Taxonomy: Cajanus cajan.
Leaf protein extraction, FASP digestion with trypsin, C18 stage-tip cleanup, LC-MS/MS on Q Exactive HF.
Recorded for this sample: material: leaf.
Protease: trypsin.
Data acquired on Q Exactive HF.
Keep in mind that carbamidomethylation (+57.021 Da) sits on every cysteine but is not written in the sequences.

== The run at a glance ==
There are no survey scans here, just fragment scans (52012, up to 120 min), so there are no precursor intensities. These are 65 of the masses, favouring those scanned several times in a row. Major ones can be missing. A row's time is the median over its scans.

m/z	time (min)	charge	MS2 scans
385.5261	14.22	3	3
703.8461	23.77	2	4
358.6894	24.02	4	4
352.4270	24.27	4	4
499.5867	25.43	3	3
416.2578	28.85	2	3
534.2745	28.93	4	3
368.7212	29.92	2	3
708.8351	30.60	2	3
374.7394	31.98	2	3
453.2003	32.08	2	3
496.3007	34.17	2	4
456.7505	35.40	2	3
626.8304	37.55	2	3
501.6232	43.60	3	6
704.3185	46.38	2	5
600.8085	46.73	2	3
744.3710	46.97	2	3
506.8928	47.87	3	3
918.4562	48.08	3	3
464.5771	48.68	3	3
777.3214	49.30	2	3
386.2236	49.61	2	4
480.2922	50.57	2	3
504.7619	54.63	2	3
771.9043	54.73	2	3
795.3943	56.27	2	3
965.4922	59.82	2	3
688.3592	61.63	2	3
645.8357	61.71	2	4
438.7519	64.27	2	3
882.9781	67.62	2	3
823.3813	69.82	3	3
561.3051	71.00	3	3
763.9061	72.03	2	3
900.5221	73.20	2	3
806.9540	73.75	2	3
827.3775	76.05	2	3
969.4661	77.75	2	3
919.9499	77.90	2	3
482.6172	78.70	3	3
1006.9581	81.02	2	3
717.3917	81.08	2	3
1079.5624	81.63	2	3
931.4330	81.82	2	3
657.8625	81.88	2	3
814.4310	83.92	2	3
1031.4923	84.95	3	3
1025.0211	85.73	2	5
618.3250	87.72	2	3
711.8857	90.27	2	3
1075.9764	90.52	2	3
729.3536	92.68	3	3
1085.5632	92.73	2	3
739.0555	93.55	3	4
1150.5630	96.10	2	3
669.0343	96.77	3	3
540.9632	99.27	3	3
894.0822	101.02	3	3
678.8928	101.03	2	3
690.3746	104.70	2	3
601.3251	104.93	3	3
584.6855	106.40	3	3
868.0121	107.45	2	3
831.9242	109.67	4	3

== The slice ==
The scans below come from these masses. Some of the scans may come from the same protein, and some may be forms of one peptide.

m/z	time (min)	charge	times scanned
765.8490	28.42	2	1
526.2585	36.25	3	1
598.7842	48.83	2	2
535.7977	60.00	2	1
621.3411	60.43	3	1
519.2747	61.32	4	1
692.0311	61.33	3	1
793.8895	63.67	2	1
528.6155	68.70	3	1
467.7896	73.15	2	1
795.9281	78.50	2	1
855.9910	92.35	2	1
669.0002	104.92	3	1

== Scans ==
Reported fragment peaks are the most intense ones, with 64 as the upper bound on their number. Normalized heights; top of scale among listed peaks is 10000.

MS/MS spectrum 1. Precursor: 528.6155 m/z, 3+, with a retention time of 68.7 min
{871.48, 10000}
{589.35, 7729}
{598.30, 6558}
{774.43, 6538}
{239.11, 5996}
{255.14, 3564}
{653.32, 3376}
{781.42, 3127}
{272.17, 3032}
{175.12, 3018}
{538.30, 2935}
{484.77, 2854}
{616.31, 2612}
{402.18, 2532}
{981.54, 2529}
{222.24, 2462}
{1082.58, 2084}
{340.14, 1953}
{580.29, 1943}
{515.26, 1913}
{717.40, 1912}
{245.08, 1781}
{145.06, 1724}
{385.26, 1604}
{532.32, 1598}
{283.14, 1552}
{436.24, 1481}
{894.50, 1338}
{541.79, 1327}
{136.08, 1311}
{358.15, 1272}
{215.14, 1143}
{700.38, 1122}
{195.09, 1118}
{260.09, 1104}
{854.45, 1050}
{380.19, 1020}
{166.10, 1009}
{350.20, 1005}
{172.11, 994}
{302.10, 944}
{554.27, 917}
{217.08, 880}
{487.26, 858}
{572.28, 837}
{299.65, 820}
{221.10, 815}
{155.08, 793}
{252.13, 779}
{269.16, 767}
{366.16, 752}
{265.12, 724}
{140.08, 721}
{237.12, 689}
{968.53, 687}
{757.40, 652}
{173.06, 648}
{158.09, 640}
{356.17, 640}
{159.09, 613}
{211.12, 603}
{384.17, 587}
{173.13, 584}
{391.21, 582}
Fragment annotation:
175.12,y1 +R
272.17,y2 +P
385.26,y3 +L
532.32,y4 +F
589.35,y5 +G
717.40,y6 +Q
774.43,y7 +G
871.48,y8 +P
436.24,y8²⁺
968.53,y9 +P
484.77,y9²⁺
239.11,b2 +HT
402.18,b3 +Y
515.26,b4 +I
616.31,b5 +T
158.09,y1-NH3
255.14,y2-NH3
700.38,y6-NH3
757.40,y7-NH3
854.45,y8-NH3
221.10,b2-H2O
384.17,b3-H2O
598.30,b5-H2O
299.65,b5-H2O²⁺
211.12,a2
487.26,a4
155.08,internal PG
215.14,internal IT
237.12,internal TY-CO
252.13,internal PPG
265.12,internal TY
283.14,internal PGQ
380.19,internal PPGQ
136.08,Y immonium
Candidate peptides:
#1 HTYITPPGQGFLPR: 99%
From: Glycoprotease 2 (GCP2, A0A151TXS5)
Probable co-eluting peptide: SGDELTSLKDYVTR (3+, m/z 528.60): b2 145.06, b3 260.09, y4 538.30, y5 653.32, y6 781.42, y7 894.50, y8 981.54, y9 1082.58

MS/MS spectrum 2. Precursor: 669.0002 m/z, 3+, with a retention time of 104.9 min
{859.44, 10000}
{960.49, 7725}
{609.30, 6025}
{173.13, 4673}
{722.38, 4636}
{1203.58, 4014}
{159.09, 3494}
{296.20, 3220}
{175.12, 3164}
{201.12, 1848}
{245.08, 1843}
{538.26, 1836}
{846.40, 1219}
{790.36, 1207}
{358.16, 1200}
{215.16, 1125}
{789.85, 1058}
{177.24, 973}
Fragment annotation:
175.12,y1 +R
538.26,y4 +AYE
609.30,y5 +A
722.38,y6 +L
859.44,y7 +H
960.49,y8 +T
1203.58,y10 +GW
789.85,y13²⁺ +DEM
846.40,y14²⁺ +L
201.12,b2 +LS
296.20,b3-H2O
173.13,a2
245.08,internal DE
358.16,internal LDE
159.09,W immonium
790.36,y13²⁺ M+1
Candidate peptides:
#1 LSLLDEMGWTHLAAYER: 99%
From: Tripeptidyl-peptidase 2 (KK1_016535, A0A151T4Q0)

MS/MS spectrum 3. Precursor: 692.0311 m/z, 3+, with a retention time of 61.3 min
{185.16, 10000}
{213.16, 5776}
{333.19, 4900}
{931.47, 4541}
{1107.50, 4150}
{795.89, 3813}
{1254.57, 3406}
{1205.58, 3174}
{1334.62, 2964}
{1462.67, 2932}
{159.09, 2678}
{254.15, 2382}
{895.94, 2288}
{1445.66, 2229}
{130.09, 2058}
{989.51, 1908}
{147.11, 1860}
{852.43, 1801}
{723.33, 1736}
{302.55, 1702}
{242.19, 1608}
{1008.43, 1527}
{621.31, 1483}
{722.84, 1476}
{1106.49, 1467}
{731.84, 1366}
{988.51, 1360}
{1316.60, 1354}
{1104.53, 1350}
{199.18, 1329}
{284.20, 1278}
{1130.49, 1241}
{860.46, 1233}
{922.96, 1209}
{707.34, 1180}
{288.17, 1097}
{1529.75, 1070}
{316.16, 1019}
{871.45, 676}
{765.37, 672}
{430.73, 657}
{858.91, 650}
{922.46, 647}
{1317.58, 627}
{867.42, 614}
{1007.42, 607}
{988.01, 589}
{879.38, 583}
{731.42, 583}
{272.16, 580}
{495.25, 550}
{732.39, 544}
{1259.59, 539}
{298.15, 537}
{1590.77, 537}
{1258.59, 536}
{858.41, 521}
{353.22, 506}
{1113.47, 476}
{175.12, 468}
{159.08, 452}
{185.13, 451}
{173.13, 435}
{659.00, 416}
Fragment annotation:
147.11,y1 +K
333.19,y2 +W
731.42,y5 +RLE
860.46,y6 +E
430.73,y6²⁺
989.51,y7 +E
495.25,y7²⁺
1104.53,y8 +D
1205.58,y9 +T
1334.62,y10 +E
1462.67,y11 +Q
731.84,y11²⁺
1590.77,y12 +K
795.89,y12²⁺
852.43,y13²⁺ +L
895.94,y14²⁺ +S
931.47,y15²⁺ +A
621.31,y15³⁺
988.01,y16²⁺ +L
659.00,y16³⁺
213.16,b2 +VL
284.20,b3 +A
871.45,b15²⁺
130.09,y1-NH3
316.16,y2-NH3
1316.60,y10-H2O
1317.58,y10-NH3
1445.66,y11-NH3
722.84,y11-H2O²⁺
723.33,y11-NH3²⁺
922.46,y15-H2O²⁺
922.96,y15-NH3²⁺
353.22,b4-H2O
185.16,a2
159.08,internal AS
185.13,internal LA
242.19,internal LK
254.15,internal LAS-H2O
272.16,internal LAS
159.09,W immonium
988.51,y16²⁺ M+1
Candidate peptides:
#1 VLASLKQETDEERLEWK: 99%
From: Tripeptidyl-peptidase 2 (KK1_016535, A0A151T4Q0)

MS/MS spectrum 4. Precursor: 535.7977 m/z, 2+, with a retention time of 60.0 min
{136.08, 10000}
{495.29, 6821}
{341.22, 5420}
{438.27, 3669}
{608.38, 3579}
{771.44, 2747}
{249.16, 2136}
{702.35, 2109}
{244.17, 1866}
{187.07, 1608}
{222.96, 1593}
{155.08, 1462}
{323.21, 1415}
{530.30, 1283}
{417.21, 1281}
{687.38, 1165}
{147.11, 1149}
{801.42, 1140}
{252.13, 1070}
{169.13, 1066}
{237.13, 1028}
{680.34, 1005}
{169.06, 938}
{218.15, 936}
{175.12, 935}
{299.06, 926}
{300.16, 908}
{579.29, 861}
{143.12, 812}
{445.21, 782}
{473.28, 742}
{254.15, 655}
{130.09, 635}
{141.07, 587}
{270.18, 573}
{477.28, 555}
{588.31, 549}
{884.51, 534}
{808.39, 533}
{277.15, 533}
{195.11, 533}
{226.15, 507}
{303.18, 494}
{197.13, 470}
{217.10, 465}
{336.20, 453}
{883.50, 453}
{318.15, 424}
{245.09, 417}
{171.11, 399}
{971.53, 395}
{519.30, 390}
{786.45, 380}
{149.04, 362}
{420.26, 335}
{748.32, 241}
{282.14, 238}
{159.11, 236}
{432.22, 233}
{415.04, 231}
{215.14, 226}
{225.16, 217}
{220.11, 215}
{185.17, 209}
Fragment annotation:
147.11,y1 +K
244.17,y2 +P
341.22,y3 +P
438.27,y4 +P
495.29,y5 +G
608.38,y6 +I
771.44,y7 +Y
187.07,b2 +EG
300.16,b3 +L
130.09,y1-NH3
226.15,y2-H2O
323.21,y3-H2O
420.26,y4-H2O
169.06,b2-H2O
282.14,b3-H2O
445.21,b4-H2O
143.12,internal GL-CO
155.08,internal GP
171.11,internal GL
195.11,internal PP
249.16,internal LY-CO
252.13,internal GPP
277.15,internal LY
136.08,Y immonium
Candidate peptides:
#1 EGLYIGPPPK: 99%
From: Tripeptidyl-peptidase 2 (KK1_016535, A0A151T4Q0)

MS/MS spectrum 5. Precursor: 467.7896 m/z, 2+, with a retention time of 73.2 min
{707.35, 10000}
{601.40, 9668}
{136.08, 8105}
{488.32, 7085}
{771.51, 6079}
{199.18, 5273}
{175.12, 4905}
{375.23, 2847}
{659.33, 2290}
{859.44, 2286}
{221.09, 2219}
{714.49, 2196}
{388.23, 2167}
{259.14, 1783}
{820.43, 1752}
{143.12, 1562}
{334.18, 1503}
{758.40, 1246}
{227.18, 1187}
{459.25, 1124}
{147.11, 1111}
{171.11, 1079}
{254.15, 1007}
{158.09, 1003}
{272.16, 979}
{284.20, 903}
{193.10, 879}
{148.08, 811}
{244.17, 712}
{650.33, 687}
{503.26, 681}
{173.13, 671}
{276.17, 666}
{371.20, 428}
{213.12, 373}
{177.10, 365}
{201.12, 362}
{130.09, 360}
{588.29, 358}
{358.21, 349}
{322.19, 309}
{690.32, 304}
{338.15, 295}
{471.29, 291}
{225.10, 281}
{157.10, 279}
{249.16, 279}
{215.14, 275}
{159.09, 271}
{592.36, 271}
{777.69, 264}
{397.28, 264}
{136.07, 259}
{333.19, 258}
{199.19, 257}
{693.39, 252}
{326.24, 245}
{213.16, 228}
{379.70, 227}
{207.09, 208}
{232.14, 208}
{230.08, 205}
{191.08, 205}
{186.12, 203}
Fragment annotation:
175.12,y1 +R
276.17,y2 +T
375.23,y3 +V
488.32,y4 +L
601.40,y5 +L
714.49,y6 +I
771.51,y7 +G
221.09,b2 +YG
334.18,b3 +I
158.09,y1-NH3
259.14,y2-NH3
358.21,y3-NH3
471.29,y4-NH3
193.10,a2
143.12,internal GI-CO
171.11,internal GI
173.13,internal VT-CO
199.18,internal IL-CO
201.12,internal VT
213.16,internal LV
227.18,internal IL
284.20,internal GIL
326.24,internal LLV
397.28,internal GILL
136.08,Y immonium
Candidate peptides:
#1 YGILLVTR: 99%
From: Tripeptidyl-peptidase 2 (KK1_016535, A0A151T4Q0)

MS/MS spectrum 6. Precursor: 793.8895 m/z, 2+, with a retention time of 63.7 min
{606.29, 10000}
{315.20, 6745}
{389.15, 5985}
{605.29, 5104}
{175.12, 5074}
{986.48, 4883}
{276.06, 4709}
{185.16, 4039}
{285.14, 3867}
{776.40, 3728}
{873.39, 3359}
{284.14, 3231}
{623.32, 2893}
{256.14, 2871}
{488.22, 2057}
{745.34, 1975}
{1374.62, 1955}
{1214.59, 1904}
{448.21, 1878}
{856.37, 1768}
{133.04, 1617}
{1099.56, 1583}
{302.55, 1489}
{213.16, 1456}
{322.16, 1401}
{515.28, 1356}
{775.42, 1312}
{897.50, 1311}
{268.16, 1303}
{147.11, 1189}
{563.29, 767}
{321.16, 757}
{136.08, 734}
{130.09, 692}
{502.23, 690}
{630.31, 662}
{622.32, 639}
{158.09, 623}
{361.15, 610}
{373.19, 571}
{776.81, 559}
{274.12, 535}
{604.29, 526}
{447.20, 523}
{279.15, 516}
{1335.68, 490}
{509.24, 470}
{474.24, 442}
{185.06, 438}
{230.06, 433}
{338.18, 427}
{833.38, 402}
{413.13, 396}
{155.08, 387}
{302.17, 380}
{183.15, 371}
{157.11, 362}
Fragment annotation:
147.11,y1 +K
315.20,y3 +PA
515.28,y5 +AE
630.31,y6 +D
745.34,y7 +D
873.39,y8 +Q
986.48,y9 +I
1099.56,y10 +I
1214.59,y11 +D
1374.62,y12 +C
213.16,b2 +VL
373.19,b3 +C
488.22,b4 +D
130.09,y1-NH3
856.37,y8-NH3
185.16,a2
389.15,internal LCD
502.23,internal LCDI
133.04,C(cam) immonium
Candidate peptides:
#1 VLCDIIQDDAEPAK: 99%
From: Tripeptidyl-peptidase 2 (KK1_016535, A0A151T4Q0)

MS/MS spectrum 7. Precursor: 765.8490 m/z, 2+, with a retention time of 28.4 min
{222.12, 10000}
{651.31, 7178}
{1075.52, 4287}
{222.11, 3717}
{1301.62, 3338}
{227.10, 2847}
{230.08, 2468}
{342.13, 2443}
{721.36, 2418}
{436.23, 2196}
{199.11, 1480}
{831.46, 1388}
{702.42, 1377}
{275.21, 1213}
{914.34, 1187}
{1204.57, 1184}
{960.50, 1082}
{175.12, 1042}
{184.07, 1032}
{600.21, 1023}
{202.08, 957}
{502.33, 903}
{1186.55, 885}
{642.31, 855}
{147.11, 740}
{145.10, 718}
Fragment annotation:
147.11,y1 +K
275.21,y2 +K
502.33,y4 +NI
702.42,y6 +AE
831.46,y7 +E
960.50,y8 +E
1075.52,y9 +D
1204.57,y10 +E
1301.62,y11 +P
651.31,y11²⁺
230.08,b2 +ND
1186.55,y10-H2O
642.31,y11-H2O²⁺
202.08,a2
199.11,internal PE-CO
227.10,internal PE
342.13,internal DPE
600.21,internal PEDEE
Candidate peptides:
#1 NDPEDEEAENIKK: 99%
From: Tripeptidyl-peptidase 2 (KK1_016535, A0A151T4Q0)

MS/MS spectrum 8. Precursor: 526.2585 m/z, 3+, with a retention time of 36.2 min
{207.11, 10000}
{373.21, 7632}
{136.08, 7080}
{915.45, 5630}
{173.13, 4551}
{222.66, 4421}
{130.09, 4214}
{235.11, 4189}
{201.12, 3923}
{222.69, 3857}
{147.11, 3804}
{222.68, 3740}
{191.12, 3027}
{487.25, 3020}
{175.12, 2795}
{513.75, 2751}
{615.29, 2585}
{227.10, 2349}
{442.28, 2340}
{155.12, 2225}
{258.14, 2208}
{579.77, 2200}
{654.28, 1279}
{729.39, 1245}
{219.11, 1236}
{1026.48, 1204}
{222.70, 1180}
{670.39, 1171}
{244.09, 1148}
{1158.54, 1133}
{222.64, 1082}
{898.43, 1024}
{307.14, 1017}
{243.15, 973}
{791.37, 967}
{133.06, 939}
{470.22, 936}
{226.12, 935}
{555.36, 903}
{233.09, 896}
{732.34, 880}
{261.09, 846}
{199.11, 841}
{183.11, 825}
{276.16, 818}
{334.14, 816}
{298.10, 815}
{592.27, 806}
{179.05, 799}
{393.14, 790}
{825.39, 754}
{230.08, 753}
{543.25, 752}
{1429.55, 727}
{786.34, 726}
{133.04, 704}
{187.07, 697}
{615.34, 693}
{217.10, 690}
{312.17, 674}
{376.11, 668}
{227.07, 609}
Fragment annotation:
147.11,y1 +K
276.16,y2 +E
373.21,y3 +P
487.25,y4 +N
615.34,y5 +K
729.39,y6 +N
915.45,y8 +GE
1158.54,y10 +DQ
579.77,y10²⁺
615.29,y11²⁺ +A
732.34,y13²⁺ +SF
201.12,b2 +LS
130.09,y1-NH3
258.14,y2-H2O
470.22,y4-NH3
898.43,y8-NH3
1026.48,y9-NH3
513.75,y9-NH3²⁺
183.11,b2-H2O
173.13,a2
187.07,internal AD
191.12,internal FA-CO
199.11,internal PE-CO
207.11,internal SF-CO
217.10,internal SF-H2O
219.11,internal FA
227.10,internal PE
235.11,internal SF
243.15,internal NK
244.09,internal DQ
334.14,internal FAD
Candidate peptides:
#1 LSFADQGENKNPEK: 99%
From: Tripeptidyl-peptidase 2 (KK1_016535, A0A151T4Q0)

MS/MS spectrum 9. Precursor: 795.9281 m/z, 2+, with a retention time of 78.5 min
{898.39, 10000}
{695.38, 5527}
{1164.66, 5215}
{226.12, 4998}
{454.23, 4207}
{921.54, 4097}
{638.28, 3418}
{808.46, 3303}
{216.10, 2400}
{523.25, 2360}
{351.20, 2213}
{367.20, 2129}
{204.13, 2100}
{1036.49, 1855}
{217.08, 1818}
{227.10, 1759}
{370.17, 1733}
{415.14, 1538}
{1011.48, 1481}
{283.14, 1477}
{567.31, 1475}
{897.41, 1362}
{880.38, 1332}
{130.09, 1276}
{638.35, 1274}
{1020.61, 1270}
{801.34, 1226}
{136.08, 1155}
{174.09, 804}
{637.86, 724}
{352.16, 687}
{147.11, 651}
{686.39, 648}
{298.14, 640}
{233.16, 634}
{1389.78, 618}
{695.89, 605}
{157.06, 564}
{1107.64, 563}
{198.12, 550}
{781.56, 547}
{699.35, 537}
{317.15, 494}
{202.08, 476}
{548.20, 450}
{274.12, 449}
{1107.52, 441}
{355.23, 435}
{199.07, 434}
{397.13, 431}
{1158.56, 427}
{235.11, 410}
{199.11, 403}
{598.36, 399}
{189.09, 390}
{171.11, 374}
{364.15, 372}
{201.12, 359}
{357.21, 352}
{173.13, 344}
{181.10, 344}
Fragment annotation:
147.11,y1 +K
204.13,y2 +G
367.20,y3 +Y
454.23,y4 +S
567.31,y5 +I
638.35,y6 +A
695.38,y7 +G
808.46,y8 +L
921.54,y9 +L
1020.61,y10 +V
1107.64,y11 +S
1164.66,y12 +G
1389.78,y14 +PQ
202.08,b2 +NS
130.09,y1-NH3
637.86,y13-H2O²⁺
686.39,y14-H2O²⁺
174.09,a2
171.11,internal LG
173.13,internal IS-CO
198.12,internal PQ-CO
201.12,internal IS
226.12,internal PQ
283.14,internal PQG
355.23,internal LLGA
357.21,internal GSVL
370.17,internal SPQG
136.08,Y immonium
Candidate peptides:
#1 NSPQGSVLLGAISYGK: 99%
From: Tripeptidyl-peptidase 2 (KK1_016535, A0A151T4Q0)

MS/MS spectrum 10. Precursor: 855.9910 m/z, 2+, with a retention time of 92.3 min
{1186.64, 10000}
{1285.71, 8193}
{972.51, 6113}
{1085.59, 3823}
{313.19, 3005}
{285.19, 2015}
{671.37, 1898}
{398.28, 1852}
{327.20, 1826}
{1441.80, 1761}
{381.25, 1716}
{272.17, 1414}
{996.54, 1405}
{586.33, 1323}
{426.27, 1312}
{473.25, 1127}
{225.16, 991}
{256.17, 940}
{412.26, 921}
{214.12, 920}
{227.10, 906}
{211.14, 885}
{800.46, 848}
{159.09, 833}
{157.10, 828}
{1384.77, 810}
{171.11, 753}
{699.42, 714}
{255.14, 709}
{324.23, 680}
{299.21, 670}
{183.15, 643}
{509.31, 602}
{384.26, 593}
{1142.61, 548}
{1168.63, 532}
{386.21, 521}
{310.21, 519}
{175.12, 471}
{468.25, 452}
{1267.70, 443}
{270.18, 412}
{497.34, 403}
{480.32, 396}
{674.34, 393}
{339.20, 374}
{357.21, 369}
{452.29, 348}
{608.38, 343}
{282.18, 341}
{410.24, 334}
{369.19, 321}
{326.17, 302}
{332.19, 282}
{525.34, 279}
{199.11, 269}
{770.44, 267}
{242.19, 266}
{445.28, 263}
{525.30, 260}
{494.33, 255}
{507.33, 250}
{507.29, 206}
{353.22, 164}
Fragment annotation:
175.12,y1 +R
272.17,y2 +P
386.21,y3 +N
473.25,y4 +S
586.33,y5 +L
699.42,y6 +I
800.46,y7 +T
972.51,y9 +DG
1085.59,y10 +L
1186.64,y11 +T
1285.71,y12 +V
1384.77,y13 +V
1441.80,y14 +G
171.11,b2 +IG
270.18,b3 +V
327.20,b4 +G
426.27,b5 +V
525.34,b6 +V
255.14,y2-NH3
369.19,y3-NH3
1168.63,y11-H2O
1267.70,y12-H2O
507.33,b6-H2O
608.38,b7-H2O
242.19,a3
299.21,a4
398.28,a5
497.34,a6
157.10,internal GV
214.12,internal GVG
256.17,internal VGV
313.19,internal GVGV
357.21,internal GVVT
Candidate peptides:
#1 IGVGVVTLDGTILSNPR: 99%
From: Glycoprotease 2 (GCP2, A0A151TXS5)

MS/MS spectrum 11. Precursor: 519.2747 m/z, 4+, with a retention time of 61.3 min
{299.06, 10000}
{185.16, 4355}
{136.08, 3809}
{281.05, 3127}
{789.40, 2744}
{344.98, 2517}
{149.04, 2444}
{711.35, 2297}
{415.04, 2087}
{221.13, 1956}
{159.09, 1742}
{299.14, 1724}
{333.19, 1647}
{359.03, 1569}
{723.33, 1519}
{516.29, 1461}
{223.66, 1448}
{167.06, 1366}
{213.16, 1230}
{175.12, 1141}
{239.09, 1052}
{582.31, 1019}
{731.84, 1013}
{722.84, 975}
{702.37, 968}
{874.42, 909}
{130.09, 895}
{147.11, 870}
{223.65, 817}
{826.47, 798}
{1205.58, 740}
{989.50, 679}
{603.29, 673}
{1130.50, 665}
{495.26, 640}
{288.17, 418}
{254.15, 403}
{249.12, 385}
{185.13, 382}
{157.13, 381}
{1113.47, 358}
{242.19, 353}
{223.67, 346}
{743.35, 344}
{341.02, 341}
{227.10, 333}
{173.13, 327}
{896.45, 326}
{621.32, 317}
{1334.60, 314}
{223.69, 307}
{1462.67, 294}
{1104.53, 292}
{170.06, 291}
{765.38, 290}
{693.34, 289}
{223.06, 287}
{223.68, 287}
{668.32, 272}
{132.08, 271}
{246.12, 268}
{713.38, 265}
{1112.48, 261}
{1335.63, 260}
The same neutral mass as scan 3, at another charge and at about the same time. Shared peaks include scan 3's y7, y7²⁺, y8, y9, y10, y11, y11²⁺ and y15³⁺.
Fragment annotation:
147.11,y1 +K
333.19,y2 +W
989.50,y7
495.26,y7²⁺
1104.53,y8 +D
1205.58,y9 +T
603.29,y9²⁺
1334.60,y10 +E
1462.67,y11 +Q
731.84,y11²⁺
621.32,y15³⁺
213.16,b2 +VL
130.09,y1-NH3
722.84,y11-H2O²⁺
723.33,y11-NH3²⁺
185.16,a2
159.09,W immonium
Candidate peptides:
#1 VLASLKQETDEERLEWK: 99%
From: Tripeptidyl-peptidase 2 (KK1_016535, A0A151T4Q0)

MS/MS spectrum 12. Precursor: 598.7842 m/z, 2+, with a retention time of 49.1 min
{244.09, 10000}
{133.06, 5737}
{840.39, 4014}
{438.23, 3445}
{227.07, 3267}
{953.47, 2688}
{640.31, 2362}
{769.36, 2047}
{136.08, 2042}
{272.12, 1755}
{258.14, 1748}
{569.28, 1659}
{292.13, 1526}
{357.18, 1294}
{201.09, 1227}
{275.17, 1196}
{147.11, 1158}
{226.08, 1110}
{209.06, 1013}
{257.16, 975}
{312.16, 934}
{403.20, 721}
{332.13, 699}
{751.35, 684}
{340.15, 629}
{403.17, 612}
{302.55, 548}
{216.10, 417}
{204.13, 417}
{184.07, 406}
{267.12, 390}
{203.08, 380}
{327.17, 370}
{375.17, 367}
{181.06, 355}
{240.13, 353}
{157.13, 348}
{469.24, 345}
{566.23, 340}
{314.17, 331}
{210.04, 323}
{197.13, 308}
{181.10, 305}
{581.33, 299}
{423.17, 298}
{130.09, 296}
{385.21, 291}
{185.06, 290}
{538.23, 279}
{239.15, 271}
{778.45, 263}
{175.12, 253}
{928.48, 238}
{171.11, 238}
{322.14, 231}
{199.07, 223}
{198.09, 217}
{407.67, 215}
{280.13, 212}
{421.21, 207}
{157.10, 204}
Fragment annotation:
147.11,y1 +K
275.17,y2 +Q
438.23,y3 +Y
569.28,y4 +M
640.31,y5 +A
769.36,y6 +E
840.39,y7 +A
953.47,y8 +L
244.09,b2 +DQ
357.18,b3 +L
130.09,y1-NH3
257.16,y2-H2O
258.14,y2-NH3
421.21,y3-NH3
751.35,y6-H2O
226.08,b2-H2O
227.07,b2-NH3
340.15,b3-NH3
216.10,a2
201.09,internal AE
203.08,internal AM
272.12,internal AEA
292.13,internal YQ
314.17,internal LAE
332.13,internal EAM
385.21,internal LAEA
403.17,internal AEAM
423.17,internal MYQ
136.08,Y immonium
Candidate peptides:
#1 DQLAEAMYQK: 99%
From: Tripeptidyl-peptidase 2 (KK1_016535, A0A151T4Q0)

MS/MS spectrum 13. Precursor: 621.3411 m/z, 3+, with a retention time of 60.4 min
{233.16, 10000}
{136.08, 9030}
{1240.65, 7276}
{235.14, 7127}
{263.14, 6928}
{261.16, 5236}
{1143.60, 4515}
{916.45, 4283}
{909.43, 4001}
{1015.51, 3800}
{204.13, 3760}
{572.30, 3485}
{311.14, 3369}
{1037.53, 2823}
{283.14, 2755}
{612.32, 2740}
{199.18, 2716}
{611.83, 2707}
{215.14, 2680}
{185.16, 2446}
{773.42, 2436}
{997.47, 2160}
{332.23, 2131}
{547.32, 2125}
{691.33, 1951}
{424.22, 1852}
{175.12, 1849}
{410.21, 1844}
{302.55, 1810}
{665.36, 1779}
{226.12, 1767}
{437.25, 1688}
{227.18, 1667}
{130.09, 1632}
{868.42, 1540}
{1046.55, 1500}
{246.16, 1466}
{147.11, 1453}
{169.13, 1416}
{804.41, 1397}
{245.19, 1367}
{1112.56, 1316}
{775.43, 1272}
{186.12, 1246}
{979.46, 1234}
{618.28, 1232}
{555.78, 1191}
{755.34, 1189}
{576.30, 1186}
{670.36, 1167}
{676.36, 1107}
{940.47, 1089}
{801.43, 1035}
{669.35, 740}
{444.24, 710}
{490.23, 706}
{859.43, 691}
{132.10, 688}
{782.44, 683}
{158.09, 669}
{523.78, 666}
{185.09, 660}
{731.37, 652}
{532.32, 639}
Fragment annotation:
147.11,y1 +K
204.13,y2 +G
332.23,y3 +K
576.30,y5 +ED
691.33,y6 +D
804.41,y7 +I
1046.55,y9 +NK
523.78,y9²⁺
1143.60,y10 +P
572.30,y10²⁺
1240.65,y11 +P
670.36,y12²⁺ +V
801.43,y14²⁺ +YV
261.16,b2 +IF
424.22,b3 +Y
130.09,y1-NH3
186.12,y2-H2O
611.83,y11-H2O²⁺
612.32,y11-NH3²⁺
233.16,a2
235.14,internal YV-CO
263.14,internal YV
283.14,internal FY-CO
311.14,internal FY
410.21,internal FYV
437.25,internal PPNK
665.36,internal PPNKID
136.08,Y immonium
Candidate peptides:
#1 IFYVVPPNKIDEDKGK: 99%
From: Tripeptidyl-peptidase 2 (KK1_016535, A0A151T4Q0)
Probable co-eluting peptide: SKLDPQIYGSPESAITR (3+, m/z 621.33): y1 175.12, b4 444.24, y5 547.32, b6 669.35, y6 676.36, y7 773.42, b7 782.44

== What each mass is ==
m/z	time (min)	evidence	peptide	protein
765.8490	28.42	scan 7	NDPEDEEAENIKK	Tripeptidyl-peptidase 2 (A0A151T4Q0)
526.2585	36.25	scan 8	LSFADQGENKNPEK	Tripeptidyl-peptidase 2 (A0A151T4Q0)
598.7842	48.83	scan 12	DQLAEAMYQK	Tripeptidyl-peptidase 2 (A0A151T4Q0)
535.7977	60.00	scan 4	EGLYIGPPPK	Tripeptidyl-peptidase 2 (A0A151T4Q0)
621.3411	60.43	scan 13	IFYVVPPNKIDEDKGK	Tripeptidyl-peptidase 2 (A0A151T4Q0)
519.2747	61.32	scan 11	VLASLKQETDEERLEWK	Tripeptidyl-peptidase 2 (A0A151T4Q0)
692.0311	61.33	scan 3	VLASLKQETDEERLEWK	Tripeptidyl-peptidase 2 (A0A151T4Q0)
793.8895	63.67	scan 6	VLCDIIQDDAEPAK	Tripeptidyl-peptidase 2 (A0A151T4Q0)
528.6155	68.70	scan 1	HTYITPPGQGFLPR	GCP2
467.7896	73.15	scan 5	YGILLVTR	Tripeptidyl-peptidase 2 (A0A151T4Q0)
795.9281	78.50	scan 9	NSPQGSVLLGAISYGK	Tripeptidyl-peptidase 2 (A0A151T4Q0)
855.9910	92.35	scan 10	IGVGVVTLDGTILSNPR	GCP2
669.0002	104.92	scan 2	LSLLDEMGWTHLAAYER	Tripeptidyl-peptidase 2 (A0A151T4Q0)

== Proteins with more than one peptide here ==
- Scans 1 and 10: 2 peptides of Glycoprotease 2 (GCP2, A0A151TXS5). These scans cover residues 16-46 of its 352 residues.
- Scans 2, 3, 4, 5, 6, 7, 8, 9, 11, 12 and 13: 10 peptides of Tripeptidyl-peptidase 2 (KK1_016535, A0A151T4Q0). These scans cover residues 995-1004, 1010-1039, 1046-1061, 1086-1102, 1166-1178, 1185-1194, 1255-1262, 1275-1288 and 1296-1312 of its 1326 residues.